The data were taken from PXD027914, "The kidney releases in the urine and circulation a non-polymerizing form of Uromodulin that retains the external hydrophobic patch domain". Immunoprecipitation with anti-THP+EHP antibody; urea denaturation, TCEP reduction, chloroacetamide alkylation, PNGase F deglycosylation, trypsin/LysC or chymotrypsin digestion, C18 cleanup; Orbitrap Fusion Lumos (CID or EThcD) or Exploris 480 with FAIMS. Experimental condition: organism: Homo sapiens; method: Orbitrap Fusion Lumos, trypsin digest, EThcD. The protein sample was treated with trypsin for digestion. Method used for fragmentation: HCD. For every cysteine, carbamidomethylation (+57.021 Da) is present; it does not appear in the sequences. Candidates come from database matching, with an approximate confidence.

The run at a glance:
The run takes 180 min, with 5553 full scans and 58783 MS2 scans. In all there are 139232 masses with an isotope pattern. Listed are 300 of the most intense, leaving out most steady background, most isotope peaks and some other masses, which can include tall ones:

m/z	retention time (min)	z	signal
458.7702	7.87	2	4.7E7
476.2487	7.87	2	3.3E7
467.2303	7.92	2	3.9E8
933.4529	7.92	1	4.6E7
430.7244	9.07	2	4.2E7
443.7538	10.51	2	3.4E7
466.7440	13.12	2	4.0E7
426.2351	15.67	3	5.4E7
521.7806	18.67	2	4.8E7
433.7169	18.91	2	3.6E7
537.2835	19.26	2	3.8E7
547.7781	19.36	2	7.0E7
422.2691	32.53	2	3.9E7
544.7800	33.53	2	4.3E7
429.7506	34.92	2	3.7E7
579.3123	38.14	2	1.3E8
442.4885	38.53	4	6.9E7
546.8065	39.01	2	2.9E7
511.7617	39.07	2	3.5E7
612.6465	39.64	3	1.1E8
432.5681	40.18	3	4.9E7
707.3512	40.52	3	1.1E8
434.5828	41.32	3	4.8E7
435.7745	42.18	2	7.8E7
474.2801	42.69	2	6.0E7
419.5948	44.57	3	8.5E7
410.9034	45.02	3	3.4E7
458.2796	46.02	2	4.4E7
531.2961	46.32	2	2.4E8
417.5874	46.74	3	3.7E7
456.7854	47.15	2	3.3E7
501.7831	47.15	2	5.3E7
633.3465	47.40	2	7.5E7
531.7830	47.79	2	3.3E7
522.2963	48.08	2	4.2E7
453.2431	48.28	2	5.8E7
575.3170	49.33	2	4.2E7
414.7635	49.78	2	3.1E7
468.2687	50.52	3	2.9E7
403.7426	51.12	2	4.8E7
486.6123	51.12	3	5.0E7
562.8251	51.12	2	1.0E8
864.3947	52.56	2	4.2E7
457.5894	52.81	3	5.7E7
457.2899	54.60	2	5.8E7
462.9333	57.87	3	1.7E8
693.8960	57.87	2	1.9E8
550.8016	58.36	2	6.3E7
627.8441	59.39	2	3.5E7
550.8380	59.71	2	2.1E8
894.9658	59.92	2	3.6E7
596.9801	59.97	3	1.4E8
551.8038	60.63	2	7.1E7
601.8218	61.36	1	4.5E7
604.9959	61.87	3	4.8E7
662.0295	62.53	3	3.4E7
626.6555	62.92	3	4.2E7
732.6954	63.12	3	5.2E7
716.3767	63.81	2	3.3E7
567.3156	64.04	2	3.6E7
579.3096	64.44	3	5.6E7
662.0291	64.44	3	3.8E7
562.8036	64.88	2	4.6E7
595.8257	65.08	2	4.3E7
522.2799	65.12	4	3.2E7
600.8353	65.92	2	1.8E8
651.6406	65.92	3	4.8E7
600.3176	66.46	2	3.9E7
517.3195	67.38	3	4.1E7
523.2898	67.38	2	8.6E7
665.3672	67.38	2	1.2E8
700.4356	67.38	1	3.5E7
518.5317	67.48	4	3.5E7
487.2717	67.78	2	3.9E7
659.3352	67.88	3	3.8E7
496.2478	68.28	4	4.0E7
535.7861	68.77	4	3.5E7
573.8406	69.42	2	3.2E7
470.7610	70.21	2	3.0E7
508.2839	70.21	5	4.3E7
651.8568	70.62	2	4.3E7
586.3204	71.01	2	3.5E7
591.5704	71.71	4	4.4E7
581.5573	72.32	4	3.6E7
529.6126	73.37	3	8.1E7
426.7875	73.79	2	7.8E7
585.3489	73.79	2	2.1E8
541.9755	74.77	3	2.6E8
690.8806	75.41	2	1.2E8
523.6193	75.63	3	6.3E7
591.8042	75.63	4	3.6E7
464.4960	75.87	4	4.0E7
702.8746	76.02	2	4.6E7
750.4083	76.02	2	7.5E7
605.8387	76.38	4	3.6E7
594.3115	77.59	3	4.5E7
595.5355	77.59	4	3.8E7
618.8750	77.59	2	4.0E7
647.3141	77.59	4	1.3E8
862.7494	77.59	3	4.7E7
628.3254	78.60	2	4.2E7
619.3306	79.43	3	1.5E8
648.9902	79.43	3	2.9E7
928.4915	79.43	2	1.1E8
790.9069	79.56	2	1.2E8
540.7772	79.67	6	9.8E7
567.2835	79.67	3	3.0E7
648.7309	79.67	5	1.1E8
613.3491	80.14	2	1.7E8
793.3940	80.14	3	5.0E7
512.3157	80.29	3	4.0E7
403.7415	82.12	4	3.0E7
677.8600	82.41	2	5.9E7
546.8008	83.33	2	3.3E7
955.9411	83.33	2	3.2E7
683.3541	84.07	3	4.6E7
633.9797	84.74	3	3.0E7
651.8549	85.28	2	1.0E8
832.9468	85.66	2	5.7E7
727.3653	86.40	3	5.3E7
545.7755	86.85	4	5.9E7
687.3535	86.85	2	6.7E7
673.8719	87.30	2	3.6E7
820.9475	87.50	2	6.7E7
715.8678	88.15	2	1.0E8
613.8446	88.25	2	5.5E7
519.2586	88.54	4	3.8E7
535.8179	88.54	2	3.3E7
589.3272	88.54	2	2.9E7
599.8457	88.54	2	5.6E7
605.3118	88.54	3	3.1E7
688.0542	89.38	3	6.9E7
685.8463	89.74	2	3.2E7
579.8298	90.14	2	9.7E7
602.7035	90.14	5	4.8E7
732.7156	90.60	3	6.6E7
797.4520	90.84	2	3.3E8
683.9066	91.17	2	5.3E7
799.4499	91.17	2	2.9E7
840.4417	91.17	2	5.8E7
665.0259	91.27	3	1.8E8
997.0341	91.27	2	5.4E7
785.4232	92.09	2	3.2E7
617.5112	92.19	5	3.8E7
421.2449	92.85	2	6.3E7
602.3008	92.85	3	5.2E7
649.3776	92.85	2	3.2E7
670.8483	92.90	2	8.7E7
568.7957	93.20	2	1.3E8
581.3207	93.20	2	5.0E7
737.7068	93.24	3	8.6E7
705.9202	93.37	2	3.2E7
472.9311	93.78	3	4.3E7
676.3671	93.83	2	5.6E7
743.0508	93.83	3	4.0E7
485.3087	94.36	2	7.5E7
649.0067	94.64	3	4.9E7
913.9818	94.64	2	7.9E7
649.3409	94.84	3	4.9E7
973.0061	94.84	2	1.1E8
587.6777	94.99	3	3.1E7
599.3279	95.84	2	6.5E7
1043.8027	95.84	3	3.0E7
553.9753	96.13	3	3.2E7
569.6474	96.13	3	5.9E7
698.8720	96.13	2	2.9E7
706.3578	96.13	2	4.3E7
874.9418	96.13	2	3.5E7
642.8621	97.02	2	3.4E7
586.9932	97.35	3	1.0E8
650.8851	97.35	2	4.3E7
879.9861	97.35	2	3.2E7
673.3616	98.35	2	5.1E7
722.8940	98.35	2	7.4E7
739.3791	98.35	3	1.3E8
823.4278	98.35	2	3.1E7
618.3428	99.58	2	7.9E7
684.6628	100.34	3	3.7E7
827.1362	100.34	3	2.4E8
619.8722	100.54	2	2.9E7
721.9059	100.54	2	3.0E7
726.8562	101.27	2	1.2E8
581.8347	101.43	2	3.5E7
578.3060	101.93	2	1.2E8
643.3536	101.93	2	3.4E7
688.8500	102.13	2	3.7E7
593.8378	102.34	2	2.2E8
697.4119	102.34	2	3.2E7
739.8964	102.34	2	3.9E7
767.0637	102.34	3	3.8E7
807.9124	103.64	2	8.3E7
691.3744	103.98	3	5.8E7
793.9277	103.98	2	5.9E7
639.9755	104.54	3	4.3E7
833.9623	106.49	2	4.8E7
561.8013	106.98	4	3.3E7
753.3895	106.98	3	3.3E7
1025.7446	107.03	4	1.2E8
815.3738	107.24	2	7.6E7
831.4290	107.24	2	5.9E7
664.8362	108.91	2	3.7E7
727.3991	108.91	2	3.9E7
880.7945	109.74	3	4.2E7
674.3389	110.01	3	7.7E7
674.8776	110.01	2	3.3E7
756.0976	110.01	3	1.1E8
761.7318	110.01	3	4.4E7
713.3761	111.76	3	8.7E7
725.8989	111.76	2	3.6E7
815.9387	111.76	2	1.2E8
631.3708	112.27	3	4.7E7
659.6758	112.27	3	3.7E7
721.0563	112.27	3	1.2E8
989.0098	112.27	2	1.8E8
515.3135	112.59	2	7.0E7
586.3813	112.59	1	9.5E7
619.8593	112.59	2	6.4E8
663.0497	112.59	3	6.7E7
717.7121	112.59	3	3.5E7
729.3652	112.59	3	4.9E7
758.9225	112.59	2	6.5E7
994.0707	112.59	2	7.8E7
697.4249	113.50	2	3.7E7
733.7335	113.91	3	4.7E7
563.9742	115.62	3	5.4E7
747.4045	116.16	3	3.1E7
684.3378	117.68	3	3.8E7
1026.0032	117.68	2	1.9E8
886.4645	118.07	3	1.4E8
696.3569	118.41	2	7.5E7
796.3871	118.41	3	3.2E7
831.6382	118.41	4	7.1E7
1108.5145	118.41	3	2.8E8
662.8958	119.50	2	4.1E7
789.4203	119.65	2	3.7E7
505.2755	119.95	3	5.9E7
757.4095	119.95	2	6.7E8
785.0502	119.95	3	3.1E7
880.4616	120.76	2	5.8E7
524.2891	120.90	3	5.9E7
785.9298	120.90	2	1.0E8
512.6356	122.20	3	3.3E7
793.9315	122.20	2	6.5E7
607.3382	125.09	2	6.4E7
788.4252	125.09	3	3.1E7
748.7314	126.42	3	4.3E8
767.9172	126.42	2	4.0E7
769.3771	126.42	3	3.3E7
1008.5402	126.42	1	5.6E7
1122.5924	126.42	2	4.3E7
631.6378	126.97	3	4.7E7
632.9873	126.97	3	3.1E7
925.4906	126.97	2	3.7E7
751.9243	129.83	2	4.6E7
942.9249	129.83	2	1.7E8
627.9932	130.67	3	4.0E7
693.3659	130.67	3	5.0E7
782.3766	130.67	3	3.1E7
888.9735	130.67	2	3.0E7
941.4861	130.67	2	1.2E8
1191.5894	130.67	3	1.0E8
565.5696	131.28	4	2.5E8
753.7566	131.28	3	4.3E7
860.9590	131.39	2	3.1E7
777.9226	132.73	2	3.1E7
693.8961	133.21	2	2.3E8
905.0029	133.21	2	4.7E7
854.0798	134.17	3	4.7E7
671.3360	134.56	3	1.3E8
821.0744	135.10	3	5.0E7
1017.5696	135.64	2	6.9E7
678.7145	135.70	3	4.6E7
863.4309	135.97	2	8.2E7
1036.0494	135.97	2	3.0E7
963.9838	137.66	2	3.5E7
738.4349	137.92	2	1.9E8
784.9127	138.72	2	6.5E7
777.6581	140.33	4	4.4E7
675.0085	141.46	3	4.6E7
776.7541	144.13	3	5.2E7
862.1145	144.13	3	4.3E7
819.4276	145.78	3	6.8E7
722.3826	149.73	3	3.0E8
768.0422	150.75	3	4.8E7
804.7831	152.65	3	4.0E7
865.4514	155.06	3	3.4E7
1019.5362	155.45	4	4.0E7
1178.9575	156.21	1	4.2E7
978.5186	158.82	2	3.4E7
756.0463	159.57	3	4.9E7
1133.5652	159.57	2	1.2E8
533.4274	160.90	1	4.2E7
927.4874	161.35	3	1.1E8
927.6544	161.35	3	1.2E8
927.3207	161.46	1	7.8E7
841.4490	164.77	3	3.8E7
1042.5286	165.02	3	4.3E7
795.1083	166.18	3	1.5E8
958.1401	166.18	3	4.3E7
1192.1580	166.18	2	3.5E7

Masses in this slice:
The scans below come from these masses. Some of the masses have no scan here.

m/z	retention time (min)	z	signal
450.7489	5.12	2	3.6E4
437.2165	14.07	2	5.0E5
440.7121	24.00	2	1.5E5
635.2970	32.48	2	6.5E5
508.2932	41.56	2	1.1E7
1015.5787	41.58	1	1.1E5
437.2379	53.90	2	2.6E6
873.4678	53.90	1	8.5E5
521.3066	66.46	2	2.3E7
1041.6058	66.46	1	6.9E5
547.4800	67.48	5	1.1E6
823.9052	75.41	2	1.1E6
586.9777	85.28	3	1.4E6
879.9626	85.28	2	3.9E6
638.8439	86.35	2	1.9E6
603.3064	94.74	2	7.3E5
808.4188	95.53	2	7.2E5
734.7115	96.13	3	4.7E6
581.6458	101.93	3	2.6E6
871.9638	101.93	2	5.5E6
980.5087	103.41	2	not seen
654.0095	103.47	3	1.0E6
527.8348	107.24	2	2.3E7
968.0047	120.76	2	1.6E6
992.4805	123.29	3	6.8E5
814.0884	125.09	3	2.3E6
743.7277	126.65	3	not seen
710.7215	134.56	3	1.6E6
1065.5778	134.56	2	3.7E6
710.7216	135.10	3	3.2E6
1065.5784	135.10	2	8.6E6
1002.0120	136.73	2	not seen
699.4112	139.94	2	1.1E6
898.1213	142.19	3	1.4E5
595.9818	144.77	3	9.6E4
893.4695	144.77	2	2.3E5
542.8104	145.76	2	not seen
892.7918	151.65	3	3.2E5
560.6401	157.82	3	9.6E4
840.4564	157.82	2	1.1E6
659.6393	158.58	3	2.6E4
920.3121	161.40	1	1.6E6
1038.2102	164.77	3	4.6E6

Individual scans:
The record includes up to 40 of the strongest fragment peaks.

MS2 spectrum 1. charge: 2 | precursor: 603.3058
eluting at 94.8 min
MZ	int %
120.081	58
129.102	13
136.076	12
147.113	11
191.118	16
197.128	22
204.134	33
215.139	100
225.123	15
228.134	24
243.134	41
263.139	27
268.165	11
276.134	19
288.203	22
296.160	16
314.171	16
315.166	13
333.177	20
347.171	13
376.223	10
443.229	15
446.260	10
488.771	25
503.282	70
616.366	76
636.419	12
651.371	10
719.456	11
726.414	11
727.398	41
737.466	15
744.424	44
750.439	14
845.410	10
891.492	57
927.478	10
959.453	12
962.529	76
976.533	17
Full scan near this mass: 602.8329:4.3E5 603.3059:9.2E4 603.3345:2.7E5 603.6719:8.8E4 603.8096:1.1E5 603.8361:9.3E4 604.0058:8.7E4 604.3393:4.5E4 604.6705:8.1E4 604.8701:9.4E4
ID: DNPEVLDYLK
Match probability: 80%
Also possible: nothing close
Assignments:
y1: 147.113
y5: 651.371
y6: 750.439
y8: 976.533
y8 2+: 488.771
y1-H2O: 129.102
Imm-Y: 136.076
Further peaks fit a co-eluting peptide: ELAFQLGLEGK, charge 2, m/z 602.83; its peaks: y2 204.134, b2 243.134, b3 314.171, y3 333.177, y4 446.260, y5 503.282, y6 616.366, y7 744.424, y8 891.492, y9 962.529

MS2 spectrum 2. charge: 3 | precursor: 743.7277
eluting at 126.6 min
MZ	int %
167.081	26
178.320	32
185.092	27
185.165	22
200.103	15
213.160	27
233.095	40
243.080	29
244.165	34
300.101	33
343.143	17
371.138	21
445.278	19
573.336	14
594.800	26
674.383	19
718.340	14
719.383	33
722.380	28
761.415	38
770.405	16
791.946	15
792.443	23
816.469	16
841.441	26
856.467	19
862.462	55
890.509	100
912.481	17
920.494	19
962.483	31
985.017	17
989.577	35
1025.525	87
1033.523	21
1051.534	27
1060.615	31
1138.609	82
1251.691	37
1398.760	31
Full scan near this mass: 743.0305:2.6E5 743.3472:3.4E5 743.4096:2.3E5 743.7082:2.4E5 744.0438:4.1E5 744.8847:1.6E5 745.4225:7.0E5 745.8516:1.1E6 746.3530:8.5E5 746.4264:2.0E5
ID: unknown
Seems to contain ions of: VLATADQAAAQQAVFGIQNALK, charge 3, m/z 743.41; its peaks: b2 213.160, y4 445.278, y5 573.336, b8 770.405, b9 841.441, y8 890.509, b10 912.481, y9 989.577, y10 1060.615

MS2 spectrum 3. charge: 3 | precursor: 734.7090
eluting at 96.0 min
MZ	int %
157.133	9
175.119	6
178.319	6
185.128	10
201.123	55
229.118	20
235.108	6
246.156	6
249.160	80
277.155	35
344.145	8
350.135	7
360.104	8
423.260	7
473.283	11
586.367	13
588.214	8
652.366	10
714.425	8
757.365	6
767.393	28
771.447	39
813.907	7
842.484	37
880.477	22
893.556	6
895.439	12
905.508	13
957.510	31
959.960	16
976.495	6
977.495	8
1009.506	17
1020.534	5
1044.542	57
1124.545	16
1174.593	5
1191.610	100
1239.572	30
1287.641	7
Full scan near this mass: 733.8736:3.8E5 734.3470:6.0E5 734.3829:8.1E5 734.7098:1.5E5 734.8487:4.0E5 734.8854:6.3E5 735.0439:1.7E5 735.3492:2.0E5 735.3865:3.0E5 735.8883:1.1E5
ID: ALVEYLSAHLDKLDEDSQR
Match probability: 90%
Also possible: nothing close
Assignments:
y1: 175.119
y13 2+: 757.365
y14 2+: 813.907
y15 2+: 895.439
y16 2+: 959.960
b2: 185.128
a2: 157.133

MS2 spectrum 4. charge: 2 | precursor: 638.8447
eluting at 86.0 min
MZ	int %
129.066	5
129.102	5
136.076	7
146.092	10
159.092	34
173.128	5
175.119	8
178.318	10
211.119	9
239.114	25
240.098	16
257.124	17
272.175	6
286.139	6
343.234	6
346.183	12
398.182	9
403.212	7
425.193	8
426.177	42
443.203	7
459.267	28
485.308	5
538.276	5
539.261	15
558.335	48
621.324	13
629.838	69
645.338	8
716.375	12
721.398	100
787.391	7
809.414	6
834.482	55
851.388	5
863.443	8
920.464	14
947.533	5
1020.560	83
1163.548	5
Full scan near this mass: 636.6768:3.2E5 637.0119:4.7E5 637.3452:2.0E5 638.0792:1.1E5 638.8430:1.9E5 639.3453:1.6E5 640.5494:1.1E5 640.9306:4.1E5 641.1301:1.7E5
ID: QQWLYVINGR
Match probability: 75%
Also possible: QQWLYVLNGR (confidence 25%)
Assignments (first sequence):
y1: 175.119
y3: 346.183
y4: 459.267
y5: 558.335
y6: 721.398
y7: 834.482
y8: 1020.560
b2: 257.124
b3: 443.203
b2-H2O: 239.114
b2-NH3: 240.098
b3-H2O: 425.193
b3-NH3: 426.177
b4-H2O: 538.276
b4-NH3: 539.261
prec-H2O 2+: 629.838
Imm-Y: 136.076
Imm-W: 159.092

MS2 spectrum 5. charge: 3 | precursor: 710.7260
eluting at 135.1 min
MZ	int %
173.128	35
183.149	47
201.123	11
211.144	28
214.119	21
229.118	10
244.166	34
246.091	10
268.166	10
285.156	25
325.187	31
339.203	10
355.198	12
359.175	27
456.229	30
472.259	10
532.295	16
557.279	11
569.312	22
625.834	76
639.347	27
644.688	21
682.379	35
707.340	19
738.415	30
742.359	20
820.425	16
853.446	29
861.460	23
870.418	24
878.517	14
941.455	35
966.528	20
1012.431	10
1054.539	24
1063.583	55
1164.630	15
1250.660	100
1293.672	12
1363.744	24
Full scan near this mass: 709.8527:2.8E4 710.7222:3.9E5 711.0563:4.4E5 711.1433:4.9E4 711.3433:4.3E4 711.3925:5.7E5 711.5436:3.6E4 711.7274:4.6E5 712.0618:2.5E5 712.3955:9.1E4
ID: VNAVSPAVVETPIYEGFIPK
Match probability: 90%
Also possible: nothing close
Assignments:
y2: 244.166
y7: 853.446
y9: 1063.583
y9 2+: 532.295
y11: 1293.672
b2: 214.119
b3: 285.156
b7: 639.347
b8: 738.415
b10: 966.528
b12: 1164.630
PAV internal: 268.166
AVSP internal: 355.198
PIYEGF internal: 707.340

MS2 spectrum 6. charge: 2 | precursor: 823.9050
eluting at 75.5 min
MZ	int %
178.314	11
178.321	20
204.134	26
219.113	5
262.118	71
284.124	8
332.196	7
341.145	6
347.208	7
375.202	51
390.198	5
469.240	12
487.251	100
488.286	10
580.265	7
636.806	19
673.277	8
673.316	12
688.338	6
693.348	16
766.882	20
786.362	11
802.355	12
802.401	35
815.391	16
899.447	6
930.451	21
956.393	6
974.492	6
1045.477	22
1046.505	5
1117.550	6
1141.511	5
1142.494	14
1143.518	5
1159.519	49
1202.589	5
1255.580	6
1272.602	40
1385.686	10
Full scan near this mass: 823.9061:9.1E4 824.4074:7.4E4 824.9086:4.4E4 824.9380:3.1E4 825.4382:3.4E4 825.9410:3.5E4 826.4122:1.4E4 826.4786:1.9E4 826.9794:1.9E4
ID: [Carbamyl]-AFLLNDKEGEPGEGK
Match probability: 85%
Also possible: nothing close
Assignments:
y2: 204.134
y4: 390.198
y5: 487.251
y7: 673.316
y8: 802.355
y9: 930.451
y10: 1045.477
y11: 1159.519
y11 2+: 580.265
y12: 1272.602
y12 2+: 636.806
y13: 1385.686
y13 2+: 693.348
y14 2+: 766.882
b2: 262.118
b3: 375.202
b4: 488.286
b8: 974.492
y5-H2O: 469.240
y11-H2O: 1141.511
y11-NH3: 1142.494
y12-NH3: 1255.580
a3: 347.208
prec-NH3 2+: 815.391
GEP internal: 284.124
GEPG internal: 341.145

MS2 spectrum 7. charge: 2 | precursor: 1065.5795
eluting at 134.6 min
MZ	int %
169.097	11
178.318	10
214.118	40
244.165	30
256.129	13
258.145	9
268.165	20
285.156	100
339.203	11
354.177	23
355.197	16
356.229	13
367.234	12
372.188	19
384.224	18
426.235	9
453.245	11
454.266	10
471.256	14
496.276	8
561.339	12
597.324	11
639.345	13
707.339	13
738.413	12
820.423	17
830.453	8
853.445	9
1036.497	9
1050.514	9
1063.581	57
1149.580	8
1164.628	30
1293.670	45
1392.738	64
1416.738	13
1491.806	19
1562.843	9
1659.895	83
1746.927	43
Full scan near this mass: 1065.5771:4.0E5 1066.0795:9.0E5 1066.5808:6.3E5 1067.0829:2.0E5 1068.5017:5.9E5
The same neutral mass as scan 5, at another charge and at about the same time. The peaks in common include scan 5's b3, b7, b8, b12, y2, y7, y9 and y11.
ID: VNAVSPAVVETPIYEGFIPK
Match probability: 99%
Also possible: nothing close
Assignments:
y2: 244.165
y5: 561.339
y7: 853.445
y9: 1063.581
y11: 1293.670
y12: 1392.738
y13: 1491.806
y14: 1562.843
y15: 1659.895
y15 2+: 830.453
y16: 1746.927
b2: 214.118
b3: 285.156
b4: 384.224
b5: 471.256
b7: 639.345
b8: 738.413
b12: 1164.628
b5-H2O: 453.245
a4: 356.229
PA internal: 169.097
SPA internal: 256.129
AVS internal: 258.145
PAV internal: 268.165
AVSP internal: 355.197
PAVV internal: 367.234
NAVS internal: 372.188
PAVVE internal: 496.276
PAVVET internal: 597.324
PIYEGF internal: 707.339

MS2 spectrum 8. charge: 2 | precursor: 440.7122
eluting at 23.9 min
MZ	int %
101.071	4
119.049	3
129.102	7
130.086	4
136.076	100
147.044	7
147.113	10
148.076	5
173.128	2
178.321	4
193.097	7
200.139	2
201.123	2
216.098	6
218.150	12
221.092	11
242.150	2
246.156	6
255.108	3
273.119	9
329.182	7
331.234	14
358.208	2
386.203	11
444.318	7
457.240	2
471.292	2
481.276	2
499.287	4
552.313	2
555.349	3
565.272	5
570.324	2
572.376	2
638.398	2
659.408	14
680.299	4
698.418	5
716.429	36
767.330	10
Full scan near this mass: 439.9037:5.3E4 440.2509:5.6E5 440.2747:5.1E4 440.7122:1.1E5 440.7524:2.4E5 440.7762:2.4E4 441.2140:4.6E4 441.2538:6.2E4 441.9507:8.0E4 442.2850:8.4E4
ID: ISDGFDAR
Match probability: 35%
Also possible: LSDGFDAR (confidence 35%)
Assignments (first sequence):
y2: 246.156
y5: 565.272
y6: 680.299
y7: 767.330
b2: 201.123
a2: 173.128
Further peaks fit a co-eluting peptide: YGSQILAK, charge 2, m/z 440.25; its peaks: y1 147.113, y2 218.150, b2 221.092, y3 331.234, y4 444.318, y5 572.376, y6 659.408, y7 716.429

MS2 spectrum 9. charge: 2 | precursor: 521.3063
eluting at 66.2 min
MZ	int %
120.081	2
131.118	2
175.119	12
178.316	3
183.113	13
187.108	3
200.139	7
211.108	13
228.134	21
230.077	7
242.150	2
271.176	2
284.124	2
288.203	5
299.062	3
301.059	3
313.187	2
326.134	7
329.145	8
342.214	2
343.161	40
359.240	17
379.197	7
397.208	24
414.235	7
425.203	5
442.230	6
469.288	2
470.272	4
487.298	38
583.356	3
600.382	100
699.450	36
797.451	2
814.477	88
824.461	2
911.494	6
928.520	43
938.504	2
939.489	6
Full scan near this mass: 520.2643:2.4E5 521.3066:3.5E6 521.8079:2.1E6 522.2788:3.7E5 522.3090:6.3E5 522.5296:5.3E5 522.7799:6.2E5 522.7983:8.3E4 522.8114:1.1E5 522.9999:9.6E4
ID: LNDVLQAIR
Match probability: 99%
Also possible: nothing close
Assignments:
y1: 175.119
y2: 288.203
y3: 359.240
y4: 487.298
y5: 600.382
y6: 699.450
y7: 814.477
y8: 928.520
b2: 228.134
b3: 343.161
b4: 442.230
y2-NH3: 271.176
y3-NH3: 342.214
y4-H2O: 469.288
y4-NH3: 470.272
y5-NH3: 583.356
y7-NH3: 797.451
y8-NH3: 911.494
b2-NH3: 211.108
b3-NH3: 326.134
b4-NH3: 425.203
a2: 200.139
a4: 414.235
ND internal: 230.077
LQ internal: 242.150
LQA internal: 313.187
NDV internal: 329.145

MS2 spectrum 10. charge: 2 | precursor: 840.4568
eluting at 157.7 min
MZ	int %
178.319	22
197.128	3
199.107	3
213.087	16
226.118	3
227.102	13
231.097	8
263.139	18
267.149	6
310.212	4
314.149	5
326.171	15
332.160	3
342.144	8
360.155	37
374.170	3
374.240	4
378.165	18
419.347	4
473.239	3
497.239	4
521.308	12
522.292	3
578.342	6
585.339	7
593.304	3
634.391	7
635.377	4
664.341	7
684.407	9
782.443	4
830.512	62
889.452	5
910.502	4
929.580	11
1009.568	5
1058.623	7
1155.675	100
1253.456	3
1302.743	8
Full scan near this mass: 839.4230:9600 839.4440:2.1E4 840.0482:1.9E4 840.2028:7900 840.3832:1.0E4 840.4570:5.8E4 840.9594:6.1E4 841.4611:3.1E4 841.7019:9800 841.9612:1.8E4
ID: ETFFPEVPVIFQVK
Match probability: 99%
Also possible: nothing close
Assignments:
y3: 374.240
y4: 521.308
y5: 634.391
y7: 830.512
y8: 929.580
y9: 1058.623
y10: 1155.675
y10 2+: 578.342
y11: 1302.743
b2: 231.097
b3: 378.165
b2-H2O: 213.087
b3-H2O: 360.155
VP internal: 197.128
PE-CO internal: 199.107
PE internal: 227.102
PVI internal: 310.212
PEV internal: 326.171
FPE internal: 374.170
FPEV internal: 473.239
PEVPV internal: 522.292
PVIFQ internal: 585.339
PEVPVI internal: 635.377
PVIFQV internal: 684.407

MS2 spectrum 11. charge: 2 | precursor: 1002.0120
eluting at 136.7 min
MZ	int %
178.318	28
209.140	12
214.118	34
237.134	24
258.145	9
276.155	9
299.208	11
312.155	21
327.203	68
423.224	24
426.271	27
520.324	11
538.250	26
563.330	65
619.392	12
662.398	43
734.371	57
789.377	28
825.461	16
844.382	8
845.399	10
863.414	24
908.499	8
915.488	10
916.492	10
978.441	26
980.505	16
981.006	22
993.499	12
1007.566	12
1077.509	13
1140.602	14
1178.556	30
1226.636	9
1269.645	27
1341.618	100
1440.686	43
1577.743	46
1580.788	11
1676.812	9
ID: [Carbamyl]-GLLVHVYTVDEPVDFEK
Match probability: 90%
Also possible: nothing close
Assignments:
y2: 276.155
y3: 423.224
y4: 538.250
y6: 734.371
y7: 863.414
y8: 978.441
y9: 1077.509
y10: 1178.556
y11: 1341.618
y12: 1440.686
y13: 1577.743
y13 2+: 789.377
y14: 1676.812
b2: 214.118
b3: 327.203
b4: 426.271
b5: 563.330
b6: 662.398
b7: 825.461
b10: 1140.602
b11: 1269.645
b14: 1580.788
y2-H2O: 258.145
y7-H2O: 845.399
b8-H2O: 908.499
b9-H2O: 1007.566
a3: 299.208
prec-NH3 2+: 993.499
VH-CO internal: 209.140
VH internal: 237.134
PVD internal: 312.155

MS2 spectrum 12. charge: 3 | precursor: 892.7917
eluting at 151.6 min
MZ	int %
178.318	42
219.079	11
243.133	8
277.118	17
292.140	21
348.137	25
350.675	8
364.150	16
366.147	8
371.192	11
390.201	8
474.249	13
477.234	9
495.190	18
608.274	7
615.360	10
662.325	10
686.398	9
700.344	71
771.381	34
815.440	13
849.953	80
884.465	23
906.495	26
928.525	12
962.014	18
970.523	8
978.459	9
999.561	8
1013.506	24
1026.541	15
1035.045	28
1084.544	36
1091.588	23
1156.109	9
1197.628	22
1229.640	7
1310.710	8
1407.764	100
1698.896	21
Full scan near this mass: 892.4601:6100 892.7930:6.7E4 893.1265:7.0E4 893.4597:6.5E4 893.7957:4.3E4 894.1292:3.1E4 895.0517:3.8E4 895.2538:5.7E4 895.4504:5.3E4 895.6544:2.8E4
ID: MSFELEQLPGHPLLAELAPEAMPR
Match probability: 99%
Also possible: nothing close
Assignments:
y4: 474.249
y6: 700.344
y6 2+: 350.675
y7: 771.381
y8: 884.465
y9: 1013.506
y10: 1084.544
y11: 1197.628
y12: 1310.710
y13: 1407.764
y16: 1698.896
y16 2+: 849.953
y17 2+: 906.495
y18 2+: 970.523
y19 2+: 1035.045
y20 2+: 1091.588
y21 2+: 1156.109
y22 2+: 1229.640
b2: 219.079
b3: 366.147
b4: 495.190
b5: 608.274
b8: 978.459
y18-NH3 2+: 962.014
b3-H2O: 348.137
EL internal: 243.133
FE internal: 277.118
PGH internal: 292.140
SFE internal: 364.150
LEQ internal: 371.192
FEL internal: 390.201
SFEL internal: 477.234
PGHPLL internal: 615.360

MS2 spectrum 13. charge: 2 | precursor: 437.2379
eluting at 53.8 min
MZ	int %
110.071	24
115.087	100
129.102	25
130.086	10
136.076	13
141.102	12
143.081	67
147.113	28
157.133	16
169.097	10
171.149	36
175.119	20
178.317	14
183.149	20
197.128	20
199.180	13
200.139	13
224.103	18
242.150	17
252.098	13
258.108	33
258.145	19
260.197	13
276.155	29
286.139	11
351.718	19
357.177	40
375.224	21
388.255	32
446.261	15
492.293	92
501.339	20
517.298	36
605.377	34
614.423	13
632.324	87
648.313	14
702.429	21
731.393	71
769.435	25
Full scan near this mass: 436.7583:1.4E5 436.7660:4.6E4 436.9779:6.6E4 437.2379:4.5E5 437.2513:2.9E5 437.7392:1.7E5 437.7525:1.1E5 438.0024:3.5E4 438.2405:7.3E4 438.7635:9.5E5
ID: AAVDEGALK
Match probability: 99%
Also possible: nothing close
Assignments:
y1: 147.113
y2: 260.197
y4: 388.255
y5: 517.298
y6: 632.324
y7: 731.393
b2: 143.081
b3: 242.150
b4: 357.177
y1-H2O: 129.102
y1-NH3: 130.086
a2: 115.087
EGA internal: 258.108
AVD internal: 286.139

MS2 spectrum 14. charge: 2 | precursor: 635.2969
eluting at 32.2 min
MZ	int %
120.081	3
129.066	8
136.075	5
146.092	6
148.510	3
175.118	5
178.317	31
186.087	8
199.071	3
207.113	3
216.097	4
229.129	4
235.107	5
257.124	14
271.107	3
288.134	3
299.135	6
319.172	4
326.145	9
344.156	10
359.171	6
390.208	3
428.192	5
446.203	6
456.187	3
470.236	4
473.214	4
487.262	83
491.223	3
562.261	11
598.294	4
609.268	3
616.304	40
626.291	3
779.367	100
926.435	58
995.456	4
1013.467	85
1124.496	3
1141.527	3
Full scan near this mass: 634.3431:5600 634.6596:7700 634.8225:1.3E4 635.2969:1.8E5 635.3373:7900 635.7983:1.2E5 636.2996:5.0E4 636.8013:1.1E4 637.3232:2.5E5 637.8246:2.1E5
ID: AGQSFYEPAGSR
Match probability: 99%
Also possible: nothing close
Assignments:
y1: 175.118
y3: 319.172
y4: 390.208
y5: 487.262
y6: 616.304
y7: 779.367
y8: 926.435
y9: 1013.467
y10: 1141.527
b2: 129.066
b3: 257.124
b4: 344.156
b5: 491.223
y5-NH3: 470.236
y6-H2O: 598.294
y9-H2O: 995.456
y10-NH3: 1124.496
y10-H2O 2+: 562.261
b4-H2O: 326.145
b5-H2O: 473.214
a3: 229.129
prec-H2O 2+: 626.291
GQ internal: 186.087
SF-CO internal: 207.113
QS internal: 216.097
SF internal: 235.107
Imm-F: 120.081
Imm-Y: 136.075

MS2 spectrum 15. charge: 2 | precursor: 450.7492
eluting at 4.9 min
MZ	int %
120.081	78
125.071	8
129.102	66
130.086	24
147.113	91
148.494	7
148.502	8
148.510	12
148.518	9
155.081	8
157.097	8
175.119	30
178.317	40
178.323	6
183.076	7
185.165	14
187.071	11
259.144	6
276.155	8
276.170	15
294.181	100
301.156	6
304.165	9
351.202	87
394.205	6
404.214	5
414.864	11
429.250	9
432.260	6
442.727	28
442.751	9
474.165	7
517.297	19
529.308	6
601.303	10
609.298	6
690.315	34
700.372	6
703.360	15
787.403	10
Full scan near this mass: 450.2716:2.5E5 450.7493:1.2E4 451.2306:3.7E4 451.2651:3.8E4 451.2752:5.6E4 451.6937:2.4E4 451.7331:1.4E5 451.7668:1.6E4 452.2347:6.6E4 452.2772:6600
ID: ISVSHTTR
Match probability: 90%
Also possible: nothing close
Assignments:
y1: 175.119
y5: 601.303
y5 2+: 301.156
y6: 700.372
y7: 787.403
y7 2+: 394.205
b6-H2O 2+: 304.165

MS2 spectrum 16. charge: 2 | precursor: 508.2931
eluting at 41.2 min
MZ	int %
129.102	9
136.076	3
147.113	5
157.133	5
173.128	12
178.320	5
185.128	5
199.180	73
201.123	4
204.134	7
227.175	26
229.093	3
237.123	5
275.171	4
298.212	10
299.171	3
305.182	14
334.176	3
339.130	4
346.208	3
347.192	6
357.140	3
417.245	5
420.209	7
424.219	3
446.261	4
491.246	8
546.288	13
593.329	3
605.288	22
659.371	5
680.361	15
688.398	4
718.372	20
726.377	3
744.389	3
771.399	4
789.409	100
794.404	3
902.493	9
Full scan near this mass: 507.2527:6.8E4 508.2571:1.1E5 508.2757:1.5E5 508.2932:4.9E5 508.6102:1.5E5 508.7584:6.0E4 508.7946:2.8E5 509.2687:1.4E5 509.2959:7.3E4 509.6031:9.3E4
ID: LIALNADTGK
Match probability: 95%
Also possible: nothing close
Assignments:
y1: 147.113
y2: 204.134
y3: 305.182
y4: 420.209
y5: 491.246
y6: 605.288
y7: 718.372
y8: 789.409
y9: 902.493
b2: 227.175
b3: 298.212
y1-H2O: 129.102
y5-H2O 2+: 237.123
y8-H2O: 771.399
a2: 199.180
IA-CO internal: 157.133
IA internal: 185.128
ALN internal: 299.171
Further peaks fit a co-eluting peptide: SLKEGQTVSFVAEK, charge 3, m/z 508.28; its peaks: b2 201.123, y3 347.192, y4 446.261, y5 593.329, y6 680.361, b7 744.389

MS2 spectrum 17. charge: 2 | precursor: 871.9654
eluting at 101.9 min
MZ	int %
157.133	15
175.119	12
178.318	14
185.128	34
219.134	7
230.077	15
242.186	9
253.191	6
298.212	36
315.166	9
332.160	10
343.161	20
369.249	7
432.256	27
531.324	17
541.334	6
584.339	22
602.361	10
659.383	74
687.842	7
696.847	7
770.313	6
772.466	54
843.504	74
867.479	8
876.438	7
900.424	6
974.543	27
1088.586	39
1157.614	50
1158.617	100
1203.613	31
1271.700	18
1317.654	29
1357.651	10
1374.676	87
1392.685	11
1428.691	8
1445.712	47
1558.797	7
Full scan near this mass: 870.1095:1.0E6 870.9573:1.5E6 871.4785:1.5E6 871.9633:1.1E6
ID: ALLAGNDNMALGAVSAVR
Match probability: 99%
Also possible: nothing close
Assignments:
y1: 175.119
y4: 432.256
y5: 531.324
y6: 602.361
y7: 659.383
y8: 772.466
y9: 843.504
y10: 974.543
y11: 1088.586
y12: 1203.613
y13: 1317.654
y14: 1374.676
y14 2+: 687.842
y15: 1445.712
y16: 1558.797
b2: 185.128
b3: 298.212
b4: 369.249
b9: 900.424
y14-NH3: 1357.651
y15-NH3: 1428.691
a2: 157.133
ND internal: 230.077
GAVS internal: 315.166

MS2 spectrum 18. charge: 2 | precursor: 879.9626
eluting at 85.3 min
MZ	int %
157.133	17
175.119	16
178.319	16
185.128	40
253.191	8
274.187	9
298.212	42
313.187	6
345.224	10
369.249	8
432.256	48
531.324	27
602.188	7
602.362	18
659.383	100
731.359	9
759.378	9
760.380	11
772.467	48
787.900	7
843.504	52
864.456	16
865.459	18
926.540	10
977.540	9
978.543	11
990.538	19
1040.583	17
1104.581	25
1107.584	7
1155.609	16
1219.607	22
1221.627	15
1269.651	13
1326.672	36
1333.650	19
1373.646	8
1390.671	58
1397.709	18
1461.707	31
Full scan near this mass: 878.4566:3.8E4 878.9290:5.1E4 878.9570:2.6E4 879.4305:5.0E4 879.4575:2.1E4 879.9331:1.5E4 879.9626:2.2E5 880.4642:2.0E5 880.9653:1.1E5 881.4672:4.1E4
Compared with scan 17, this peptide measures about 15.99 Da heavier. Shared peaks include scan 17's b4, y1, y4, y5, y6, y7, y8 and y9. Moved by the same mass: scan 17's y10 to 990.538, y11 to 1104.581, y12 to 1219.607, y13 to 1333.650, y14 to 1390.671.
ID: ALLAGNDNM[Oxidation]ALGAVSAVR
Match probability: 99%
Also possible: nothing close
Assignments:
y1: 175.119
y2: 274.187
y3: 345.224
y4: 432.256
y5: 531.324
y6: 602.362
y7: 659.383
y8: 772.467
y9: 843.504
y10: 990.538
y11: 1104.581
y12: 1219.607
y13: 1333.650
y14: 1390.671
y15: 1461.707
y15 2+: 731.359
y16 2+: 787.900
b2: 185.128
b3: 298.212
b4: 369.249
y10-CH4SO: 926.540
y11-CH4SO: 1040.583
y12-CH4SO: 1155.609
y13-CH4SO: 1269.651
y14-CH4SO: 1326.672
y14-NH3: 1373.646
y15-CH4SO: 1397.709
a2: 157.133
ALGA internal: 313.187

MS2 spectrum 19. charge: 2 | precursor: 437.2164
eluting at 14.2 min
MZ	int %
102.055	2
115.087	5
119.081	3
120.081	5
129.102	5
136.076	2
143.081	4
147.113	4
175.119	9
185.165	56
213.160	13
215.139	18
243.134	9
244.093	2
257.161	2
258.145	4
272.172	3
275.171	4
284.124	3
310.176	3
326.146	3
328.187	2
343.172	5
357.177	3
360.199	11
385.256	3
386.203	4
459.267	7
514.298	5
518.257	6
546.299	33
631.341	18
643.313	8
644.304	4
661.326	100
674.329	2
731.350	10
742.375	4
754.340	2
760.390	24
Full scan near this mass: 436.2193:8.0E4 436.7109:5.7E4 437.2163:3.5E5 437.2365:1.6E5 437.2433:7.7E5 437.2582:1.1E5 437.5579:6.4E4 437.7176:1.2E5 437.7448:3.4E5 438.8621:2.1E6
ID: AAGCELPR
Match probability: 90%
Also possible: nothing close
Assignments:
y1: 175.119
y2: 272.172
y3: 385.256
y4: 514.298
y5: 674.329
y6: 731.350
b2: 143.081
y6-H2O 2+: 357.177
a2: 115.087
Imm-E: 102.055
Further peaks fit a co-eluting peptide: LVDSVGQR, charge 2, m/z 437.24; its peaks: b2 213.160, b3 328.187, y3 360.199, y4 459.267, y5 546.299, y6 661.326, y7 760.390

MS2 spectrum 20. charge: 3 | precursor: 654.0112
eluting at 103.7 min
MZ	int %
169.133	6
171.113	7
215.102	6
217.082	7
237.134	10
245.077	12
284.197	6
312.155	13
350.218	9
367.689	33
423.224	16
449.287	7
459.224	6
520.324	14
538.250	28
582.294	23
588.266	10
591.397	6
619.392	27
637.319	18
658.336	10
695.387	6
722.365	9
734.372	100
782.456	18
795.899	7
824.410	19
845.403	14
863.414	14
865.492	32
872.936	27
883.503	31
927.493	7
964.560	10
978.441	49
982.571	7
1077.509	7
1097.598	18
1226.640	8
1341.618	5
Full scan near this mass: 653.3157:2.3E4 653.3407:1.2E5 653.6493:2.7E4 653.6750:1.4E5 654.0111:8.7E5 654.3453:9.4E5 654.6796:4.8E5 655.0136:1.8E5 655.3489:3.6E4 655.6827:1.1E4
Against scan 11, the neutral mass is about 43.00 Da lighter. The peaks in common include scan 11's y3, y4, y6, y7, y8, y9 and y11. Shifted by that mass: that scan's b3 to 284.197, b5 to 520.324, b6 to 619.392, b7 to 782.456, b10 to 1097.598.
ID: GLLVHVYTVDEPVDFEK
Match probability: 90%
Also possible: nothing close
Assignments:
y3: 423.224
y4: 538.250
y5: 637.319
y6: 734.372
y6 2+: 367.689
y7: 863.414
y8: 978.441
y9: 1077.509
y11: 1341.618
b2: 171.113
b3: 284.197
b5: 520.324
b6: 619.392
b7: 782.456
b8: 883.503
b9: 982.571
b10: 1097.598
b11: 1226.640
y7-H2O: 845.403
b8-H2O: 865.492
b9-H2O: 964.560
a6: 591.397
VD internal: 215.102
DE-CO internal: 217.082
VH internal: 237.134
DE internal: 245.077
PVD internal: 312.155
LVH internal: 350.218
LVHV internal: 449.287
PVDF internal: 459.224
PVDFE internal: 588.266

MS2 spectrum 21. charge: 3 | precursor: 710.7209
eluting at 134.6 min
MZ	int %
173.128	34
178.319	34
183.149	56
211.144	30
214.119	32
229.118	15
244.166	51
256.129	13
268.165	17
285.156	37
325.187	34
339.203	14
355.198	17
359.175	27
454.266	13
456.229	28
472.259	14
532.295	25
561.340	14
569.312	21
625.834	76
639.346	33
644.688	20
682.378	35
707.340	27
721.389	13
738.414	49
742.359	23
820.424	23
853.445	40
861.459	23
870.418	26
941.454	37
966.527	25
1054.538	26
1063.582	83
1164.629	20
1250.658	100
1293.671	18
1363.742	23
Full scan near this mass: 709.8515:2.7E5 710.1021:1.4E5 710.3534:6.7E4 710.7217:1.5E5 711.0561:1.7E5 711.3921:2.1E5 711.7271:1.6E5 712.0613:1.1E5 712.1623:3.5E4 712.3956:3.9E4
The same neutral mass as scan 7, in a different charge state and at about the same time. The peaks in common include scan 7's b7, b8, b12, y2, y5, y7, y9 and y11.
ID: VNAVSPAVVETPIYEGFIPK
Match probability: 99%
Also possible: nothing close
Assignments:
y2: 244.166
y5: 561.340
y7: 853.445
y9: 1063.582
y9 2+: 532.295
y11: 1293.671
b2: 214.119
b3: 285.156
b7: 639.346
b8: 738.414
b10: 966.527
b12: 1164.629
b8-NH3: 721.389
SPA internal: 256.129
PAV internal: 268.165
AVSP internal: 355.198
PIYEGF internal: 707.340

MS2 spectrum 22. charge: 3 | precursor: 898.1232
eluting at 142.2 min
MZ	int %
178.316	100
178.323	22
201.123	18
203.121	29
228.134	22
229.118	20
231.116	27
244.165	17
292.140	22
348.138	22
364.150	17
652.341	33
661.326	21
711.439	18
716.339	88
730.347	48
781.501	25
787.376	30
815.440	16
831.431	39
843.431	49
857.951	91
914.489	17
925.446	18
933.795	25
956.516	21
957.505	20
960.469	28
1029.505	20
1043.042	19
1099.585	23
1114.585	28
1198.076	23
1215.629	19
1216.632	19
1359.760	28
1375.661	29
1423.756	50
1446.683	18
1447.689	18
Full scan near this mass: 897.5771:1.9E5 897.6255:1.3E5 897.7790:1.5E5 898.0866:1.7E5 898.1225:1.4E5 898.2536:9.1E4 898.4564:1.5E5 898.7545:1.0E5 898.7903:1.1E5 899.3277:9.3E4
Against scan 12, this peptide measures about 15.99 Da heavier. Shifted by that mass, divided by the ion's charge: that scan's y6 to 716.339, y7 to 787.376, y9 to 1029.505, y13 to 1423.756, y16 2+ to 857.951.
ID: MSFELEQLPGHPLLAELAPEAM[Oxidation]PR
Match probability: 90%
Also possible: nothing close
Assignments:
y6: 716.339
y7: 787.376
y9: 1029.505
y13: 1423.756
y16 2+: 857.951
y17 2+: 914.489
y19 2+: 1043.042
y20 2+: 1099.585
y6-CH4SO: 652.341
y13-CH4SO: 1359.760
b3-H2O: 348.138
PGH internal: 292.140
SFE internal: 364.150

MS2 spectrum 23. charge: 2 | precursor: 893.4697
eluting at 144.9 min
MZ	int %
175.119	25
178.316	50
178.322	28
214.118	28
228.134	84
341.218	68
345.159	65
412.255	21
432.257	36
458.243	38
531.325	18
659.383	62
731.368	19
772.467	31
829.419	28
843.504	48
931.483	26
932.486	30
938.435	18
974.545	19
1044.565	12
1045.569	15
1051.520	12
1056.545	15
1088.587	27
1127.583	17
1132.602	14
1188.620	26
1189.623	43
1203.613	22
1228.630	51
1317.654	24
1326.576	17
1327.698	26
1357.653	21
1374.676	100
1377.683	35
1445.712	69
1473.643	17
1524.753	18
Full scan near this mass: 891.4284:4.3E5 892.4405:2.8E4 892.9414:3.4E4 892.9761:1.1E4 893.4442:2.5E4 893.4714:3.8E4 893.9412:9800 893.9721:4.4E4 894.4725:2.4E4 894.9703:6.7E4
Relative to scan 17, the neutral mass is about 43.01 Da heavier. The peaks in common include scan 17's y8, y9, y10, y11, y12, y13, y14 and y15. Shifted by that mass: that scan's b2 to 228.134, b3 to 341.218, b4 to 412.255.
ID: [Carbamyl]-ALLAGNDNMALGAVSAVR
Match probability: 85%
Also possible: nothing close
Assignments:
y1: 175.119
y4: 432.257
y5: 531.325
y7: 659.383
y8: 772.467
y9: 843.504
y10: 974.545
y11: 1088.587
y12: 1203.613
y13: 1317.654
y14: 1374.676
y15: 1445.712
b2: 228.134
b3: 341.218
b4: 412.255
y14-NH3: 1357.653

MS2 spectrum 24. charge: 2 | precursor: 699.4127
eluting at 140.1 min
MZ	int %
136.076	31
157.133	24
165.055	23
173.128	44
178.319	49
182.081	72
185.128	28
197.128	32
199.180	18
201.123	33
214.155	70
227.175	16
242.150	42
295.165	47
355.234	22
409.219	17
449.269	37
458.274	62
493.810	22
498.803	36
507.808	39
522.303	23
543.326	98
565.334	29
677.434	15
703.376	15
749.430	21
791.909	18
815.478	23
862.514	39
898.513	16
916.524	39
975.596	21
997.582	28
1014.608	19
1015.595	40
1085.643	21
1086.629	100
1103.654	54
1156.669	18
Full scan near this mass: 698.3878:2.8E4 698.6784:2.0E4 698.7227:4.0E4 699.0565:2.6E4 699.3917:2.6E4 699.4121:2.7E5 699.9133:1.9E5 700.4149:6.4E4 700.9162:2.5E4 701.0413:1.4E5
ID: QLLNLLHTVALY
Match probability: 90%
Also possible: nothing close
Assignments:
y1: 182.081
y2: 295.165
y6: 703.376
y10: 1156.669
b2: 242.150
b3: 355.234
b10: 1103.654
b5-NH3: 565.334
b6-H2O: 677.434
b7-NH3: 815.478
b8-NH3: 916.524
b8-H2O 2+: 458.274
b9-H2O: 1014.608
b9-NH3: 1015.595
b9-H2O 2+: 507.808
b10-H2O: 1085.643
b10-NH3: 1086.629
b10-H2O 2+: 543.326
a2: 214.155
AL-CO internal: 157.133
TV-CO internal: 173.128
AL internal: 185.128
LL-CO internal: 199.180
TV internal: 201.123
LL internal: 227.175
HTVA internal: 409.219
Imm-Y: 136.076

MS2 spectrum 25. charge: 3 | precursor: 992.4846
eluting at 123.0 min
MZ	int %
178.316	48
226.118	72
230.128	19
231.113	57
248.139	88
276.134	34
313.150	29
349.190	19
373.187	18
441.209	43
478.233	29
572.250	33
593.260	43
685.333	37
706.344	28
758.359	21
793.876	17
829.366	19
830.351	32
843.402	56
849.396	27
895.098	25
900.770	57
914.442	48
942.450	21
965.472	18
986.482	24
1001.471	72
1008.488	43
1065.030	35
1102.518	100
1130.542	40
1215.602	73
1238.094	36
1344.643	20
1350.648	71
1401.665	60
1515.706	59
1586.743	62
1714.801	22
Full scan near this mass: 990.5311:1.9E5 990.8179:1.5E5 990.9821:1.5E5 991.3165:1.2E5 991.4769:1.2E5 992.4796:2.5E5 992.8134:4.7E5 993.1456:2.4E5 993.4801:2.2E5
ID: QFPQSQMLSTLQANGELTSAHIDEMAK
Match probability: 99%
Also possible: nothing close
Assignments:
y3: 349.190
y4: 478.233
y5: 593.260
y6: 706.344
y7: 843.402
y8: 914.442
y9: 1001.471
y10: 1102.518
y11: 1215.602
y12: 1344.643
y13: 1401.665
y14: 1515.706
y14 2+: 758.359
y15: 1586.743
y15 2+: 793.876
y16: 1714.801
y19 2+: 1008.488
y20 2+: 1065.030
y21 2+: 1130.542
y23 2+: 1238.094
y25 2+: 1350.648
y25 3+: 900.770
b2: 276.134
b3: 373.187
y16-NH3 2+: 849.396
b7-H2O: 829.366
b7-NH3: 830.351
b8-H2O: 942.450
a2: 248.139
prec-H2O 3+: 986.482
PQ internal: 226.118
PQS internal: 313.150
PQSQ internal: 441.209
PQSQM internal: 572.250
PQSQML internal: 685.333

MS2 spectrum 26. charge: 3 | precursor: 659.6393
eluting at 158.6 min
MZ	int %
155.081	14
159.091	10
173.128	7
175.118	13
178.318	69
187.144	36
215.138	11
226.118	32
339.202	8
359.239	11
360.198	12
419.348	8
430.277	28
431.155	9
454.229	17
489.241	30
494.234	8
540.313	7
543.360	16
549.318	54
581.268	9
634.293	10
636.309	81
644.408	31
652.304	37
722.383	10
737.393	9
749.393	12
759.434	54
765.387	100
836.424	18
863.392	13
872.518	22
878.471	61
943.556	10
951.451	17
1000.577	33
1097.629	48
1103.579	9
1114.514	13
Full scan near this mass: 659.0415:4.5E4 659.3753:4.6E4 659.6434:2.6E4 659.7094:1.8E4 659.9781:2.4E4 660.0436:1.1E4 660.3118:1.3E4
ID: TIWEDFAYDSLFENAR
Match probability: 99%
Also possible: nothing close
Assignments:
y1: 175.118
y3: 360.198
y4: 489.241
y5: 636.309
y6: 749.393
y7: 836.424
y8: 951.451
y9: 1114.514
b2: 215.138
b7: 863.392
a2: 187.144
WED internal: 431.155
Imm-W: 159.091

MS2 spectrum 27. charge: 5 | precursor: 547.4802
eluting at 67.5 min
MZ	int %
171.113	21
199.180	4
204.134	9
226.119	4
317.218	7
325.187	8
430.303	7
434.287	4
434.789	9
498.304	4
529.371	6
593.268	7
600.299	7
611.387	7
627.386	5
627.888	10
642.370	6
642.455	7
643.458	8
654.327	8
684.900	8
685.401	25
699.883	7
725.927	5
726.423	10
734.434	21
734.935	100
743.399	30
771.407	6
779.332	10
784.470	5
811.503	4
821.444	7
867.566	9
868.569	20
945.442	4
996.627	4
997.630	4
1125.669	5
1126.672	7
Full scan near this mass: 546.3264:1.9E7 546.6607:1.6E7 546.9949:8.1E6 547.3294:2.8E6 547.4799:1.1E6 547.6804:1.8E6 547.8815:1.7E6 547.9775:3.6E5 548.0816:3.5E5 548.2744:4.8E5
ID: EAGLPHTAADEGVSDSEKQSLLTHLK
Match probability: 90%
Also possible: nothing close
Assignments:
y4: 498.304
y5: 611.387
y7: 811.503
y11 2+: 642.370
y12 2+: 699.883
y13 2+: 743.399
y15 2+: 821.444
b10-H2O: 945.442
Further peaks fit a co-eluting peptide: AVVDKEQPQLVILGK, charge 3, m/z 546.33; its peaks: b2 171.113, y2 204.134, y3 317.218, y4 430.303, y5 529.371, y6 642.455, y8 867.566

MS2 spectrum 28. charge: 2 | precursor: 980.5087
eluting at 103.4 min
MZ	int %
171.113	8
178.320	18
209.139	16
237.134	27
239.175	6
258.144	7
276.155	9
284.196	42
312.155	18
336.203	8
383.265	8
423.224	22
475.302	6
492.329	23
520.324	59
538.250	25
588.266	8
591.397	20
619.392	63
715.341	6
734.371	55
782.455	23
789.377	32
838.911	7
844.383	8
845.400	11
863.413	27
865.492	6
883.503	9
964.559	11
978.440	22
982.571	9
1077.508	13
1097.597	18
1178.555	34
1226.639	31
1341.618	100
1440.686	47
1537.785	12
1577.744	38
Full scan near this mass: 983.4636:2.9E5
The same neutral mass as scan 20, at another charge and at about the same time. The peaks in common include that scan's b11, y3, y4, y6, y7, y8, y9 and y11.
ID: GLLVHVYTVDEPVDFEK
Match probability: 99%
Also possible: nothing close
Assignments:
y2: 276.155
y3: 423.224
y4: 538.250
y6: 734.371
y7: 863.413
y8: 978.440
y9: 1077.508
y10: 1178.555
y11: 1341.618
y12: 1440.686
y13: 1577.744
y13 2+: 789.377
y14 2+: 838.911
b2: 171.113
b3: 284.196
b4: 383.265
b5: 520.324
b6: 619.392
b7: 782.455
b8: 883.503
b9: 982.571
b10: 1097.597
b11: 1226.639
b14: 1537.785
y2-H2O: 258.144
y7-H2O: 845.400
b8-H2O: 865.492
b9-H2O: 964.559
a5: 492.329
a6: 591.397
VH-CO internal: 209.139
VH internal: 237.134
PVD internal: 312.155
VHV internal: 336.203
PVDFE internal: 588.266

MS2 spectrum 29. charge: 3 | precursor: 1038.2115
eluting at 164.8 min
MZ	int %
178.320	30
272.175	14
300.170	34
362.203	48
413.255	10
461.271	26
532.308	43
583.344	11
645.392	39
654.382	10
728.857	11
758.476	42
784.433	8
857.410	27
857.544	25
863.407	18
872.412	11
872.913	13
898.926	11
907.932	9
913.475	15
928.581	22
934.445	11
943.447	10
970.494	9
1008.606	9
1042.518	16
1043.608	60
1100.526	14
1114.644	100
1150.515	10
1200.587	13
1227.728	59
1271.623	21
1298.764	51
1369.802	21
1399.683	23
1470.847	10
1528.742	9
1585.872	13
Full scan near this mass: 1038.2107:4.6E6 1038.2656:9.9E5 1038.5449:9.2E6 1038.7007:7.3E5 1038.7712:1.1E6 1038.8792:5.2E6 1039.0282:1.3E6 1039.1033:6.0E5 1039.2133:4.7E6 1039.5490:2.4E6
ID: LWLGDKAEEGTAQGADTAALADAVLLAVSQK
Match probability: 99%
Also possible: nothing close
Assignments:
y3: 362.203
y4: 461.271
y5: 532.308
y6: 645.392
y7: 758.476
y8: 857.544
y9: 928.581
y10: 1043.608
y11: 1114.644
y12: 1227.728
y13: 1298.764
y14: 1369.802
y15: 1470.847
y16: 1585.872
b2: 300.170
b3: 413.255
b7: 784.433
b8: 913.475
b9: 1042.518
b11: 1200.587
b12: 1271.623
b13: 1399.683
b14 2+: 728.857
b17 2+: 872.412
b18 2+: 907.932
b19 2+: 943.447
b17-H2O 2+: 863.407
b18-H2O 2+: 898.926
b19-H2O 2+: 934.445
a2: 272.175
b17 2+ isotope: 872.913

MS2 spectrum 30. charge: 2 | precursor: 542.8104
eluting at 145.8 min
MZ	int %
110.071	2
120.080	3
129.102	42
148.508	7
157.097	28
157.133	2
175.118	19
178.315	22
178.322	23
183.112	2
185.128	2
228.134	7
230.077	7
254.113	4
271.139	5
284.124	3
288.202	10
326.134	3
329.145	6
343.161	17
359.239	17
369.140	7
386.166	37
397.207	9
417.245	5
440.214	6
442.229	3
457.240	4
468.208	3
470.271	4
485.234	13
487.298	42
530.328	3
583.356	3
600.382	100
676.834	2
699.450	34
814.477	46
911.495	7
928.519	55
Against scan 9, the neutral mass is about 43.01 Da heavier. Shared peaks include scan 9's y1, y2, y3, y4, y5, y6, y7 and y8. Shifted by that mass: scan 9's b2 to 271.139, b3 to 386.166, b4 to 485.234.
ID: [Carbamyl]-LNDVLQAIR
Match probability: 80%
Also possible: nothing close
Assignments:
y1: 175.118
y2: 288.202
y3: 359.239
y4: 487.298
y5: 600.382
y6: 699.450
y7: 814.477
y8: 928.519
b1: 157.097
b2: 271.139
b3: 386.166
b4: 485.234
y4-NH3: 470.271
y5-NH3: 583.356
y8-NH3: 911.495
b2-NH3: 254.113
b3-NH3: 369.140
b4-NH3: 468.208
a1: 129.102
a4: 457.240
AI-CO internal: 157.133
AI internal: 185.128
ND internal: 230.077
NDV internal: 329.145
NDVL internal: 442.229

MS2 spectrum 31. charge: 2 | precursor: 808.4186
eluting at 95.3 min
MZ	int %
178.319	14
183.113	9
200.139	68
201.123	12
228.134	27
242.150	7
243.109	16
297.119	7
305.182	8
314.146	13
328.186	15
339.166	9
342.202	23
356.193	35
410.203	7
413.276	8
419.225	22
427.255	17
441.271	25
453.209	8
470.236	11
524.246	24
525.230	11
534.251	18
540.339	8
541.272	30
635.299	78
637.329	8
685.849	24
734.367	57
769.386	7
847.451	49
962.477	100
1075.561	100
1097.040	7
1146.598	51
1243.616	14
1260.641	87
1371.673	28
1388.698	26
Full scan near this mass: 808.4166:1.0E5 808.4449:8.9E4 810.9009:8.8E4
ID: NLQNALDLVTDNSAK
Match probability: 99%
Also possible: nothing close
Assignments:
y3: 305.182
y4: 419.225
y5: 534.251
y6: 635.299
y7: 734.367
y8: 847.451
y9: 962.477
y10: 1075.561
y11: 1146.598
y12: 1260.641
y13: 1388.698
b2: 228.134
b3: 356.193
b4: 470.236
b5: 541.272
b7: 769.386
y2-NH3: 201.123
y12-NH3: 1243.616
y13-NH3: 1371.673
y13-H2O 2+: 685.849
b3-NH3: 339.166
b4-NH3: 453.209
b5-NH3: 524.246
b6-NH3: 637.329
a2: 200.139
LQ internal: 242.150
QN internal: 243.109
QNA internal: 314.146
DLV internal: 328.186
LDL internal: 342.202
LDLV internal: 441.271

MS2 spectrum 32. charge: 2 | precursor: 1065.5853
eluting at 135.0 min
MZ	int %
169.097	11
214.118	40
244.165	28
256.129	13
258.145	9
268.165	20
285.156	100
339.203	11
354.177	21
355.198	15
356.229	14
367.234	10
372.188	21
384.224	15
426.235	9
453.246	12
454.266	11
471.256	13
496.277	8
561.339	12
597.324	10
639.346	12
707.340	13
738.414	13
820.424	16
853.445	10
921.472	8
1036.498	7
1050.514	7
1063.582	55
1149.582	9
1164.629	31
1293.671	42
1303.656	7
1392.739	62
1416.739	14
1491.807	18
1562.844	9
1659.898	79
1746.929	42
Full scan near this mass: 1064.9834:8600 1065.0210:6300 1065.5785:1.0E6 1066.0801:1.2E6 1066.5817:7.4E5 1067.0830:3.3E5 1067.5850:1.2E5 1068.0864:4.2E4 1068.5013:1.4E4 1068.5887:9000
The same neutral mass as scan 5, in a different charge state and at about the same time. Shared peaks include scan 5's b3, b7, b8, b12, y2, y7, y9 and y11.
ID: VNAVSPAVVETPIYEGFIPK
Match probability: 90%
Also possible: nothing close
Assignments:
y2: 244.165
y5: 561.339
y7: 853.445
y9: 1063.582
y11: 1293.671
y12: 1392.739
y13: 1491.807
y14: 1562.844
y15: 1659.898
y16: 1746.929
b2: 214.118
b3: 285.156
b4: 384.224
b5: 471.256
b7: 639.346
b8: 738.414
b12: 1164.629
b5-H2O: 453.246
a4: 356.229
PA internal: 169.097
SPA internal: 256.129
AVS internal: 258.145
PAV internal: 268.165
AVSP internal: 355.198
PAVV internal: 367.234
NAVS internal: 372.188
PAVVE internal: 496.277
PAVVET internal: 597.324
PIYEGF internal: 707.340

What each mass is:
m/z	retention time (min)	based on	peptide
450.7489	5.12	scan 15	ISVSHTTR
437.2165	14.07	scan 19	AAGCELPR
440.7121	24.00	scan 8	ISDGFDAR (only a guess)
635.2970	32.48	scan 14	AGQSFYEPAGSR
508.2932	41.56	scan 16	LIALNADTGK
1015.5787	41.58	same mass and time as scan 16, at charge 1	LIALNADTGK
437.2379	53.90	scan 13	AAVDEGALK
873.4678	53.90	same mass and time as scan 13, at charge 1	AAVDEGALK
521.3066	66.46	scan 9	LNDVLQAIR
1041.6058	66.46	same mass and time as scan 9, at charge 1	LNDVLQAIR
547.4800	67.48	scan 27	EAGLPHTAADEGVSDSEKQSLLTHLK
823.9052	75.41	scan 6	[Carbamyl]-AFLLNDKEGEPGEGK
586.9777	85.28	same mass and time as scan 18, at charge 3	ALLAGNDNM[Oxidation]ALGAVSAVR
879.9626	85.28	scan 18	ALLAGNDNM[Oxidation]ALGAVSAVR
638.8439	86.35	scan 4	QQWLYVINGR (I or L uncertain)
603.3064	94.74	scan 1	DNPEVLDYLK (uncertain)
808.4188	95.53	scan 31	NLQNALDLVTDNSAK
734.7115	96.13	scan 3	ALVEYLSAHLDKLDEDSQR
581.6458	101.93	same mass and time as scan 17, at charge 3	ALLAGNDNMALGAVSAVR
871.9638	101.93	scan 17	ALLAGNDNMALGAVSAVR
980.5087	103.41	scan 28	GLLVHVYTVDEPVDFEK
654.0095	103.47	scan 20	GLLVHVYTVDEPVDFEK
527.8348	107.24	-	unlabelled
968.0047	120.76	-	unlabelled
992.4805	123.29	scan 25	QFPQSQMLSTLQANGELTSAHIDEMAK
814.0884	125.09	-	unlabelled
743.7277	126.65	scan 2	unlabelled
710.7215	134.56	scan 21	VNAVSPAVVETPIYEGFIPK
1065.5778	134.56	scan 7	VNAVSPAVVETPIYEGFIPK
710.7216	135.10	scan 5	VNAVSPAVVETPIYEGFIPK
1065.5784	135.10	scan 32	VNAVSPAVVETPIYEGFIPK
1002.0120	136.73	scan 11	[Carbamyl]-GLLVHVYTVDEPVDFEK
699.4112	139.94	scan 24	QLLNLLHTVALY
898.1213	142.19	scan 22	MSFELEQLPGHPLLAELAPEAM[Oxidation]PR
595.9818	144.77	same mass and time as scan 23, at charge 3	[Carbamyl]-ALLAGNDNMALGAVSAVR
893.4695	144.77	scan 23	[Carbamyl]-ALLAGNDNMALGAVSAVR
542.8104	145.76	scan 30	[Carbamyl]-LNDVLQAIR (uncertain)
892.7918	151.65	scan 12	MSFELEQLPGHPLLAELAPEAMPR
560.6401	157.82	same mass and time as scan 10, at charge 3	ETFFPEVPVIFQVK
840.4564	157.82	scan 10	ETFFPEVPVIFQVK
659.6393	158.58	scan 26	TIWEDFAYDSLFENAR
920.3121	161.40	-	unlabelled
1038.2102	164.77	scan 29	LWLGDKAEEGTAQGADTAALADAVLLAVSQK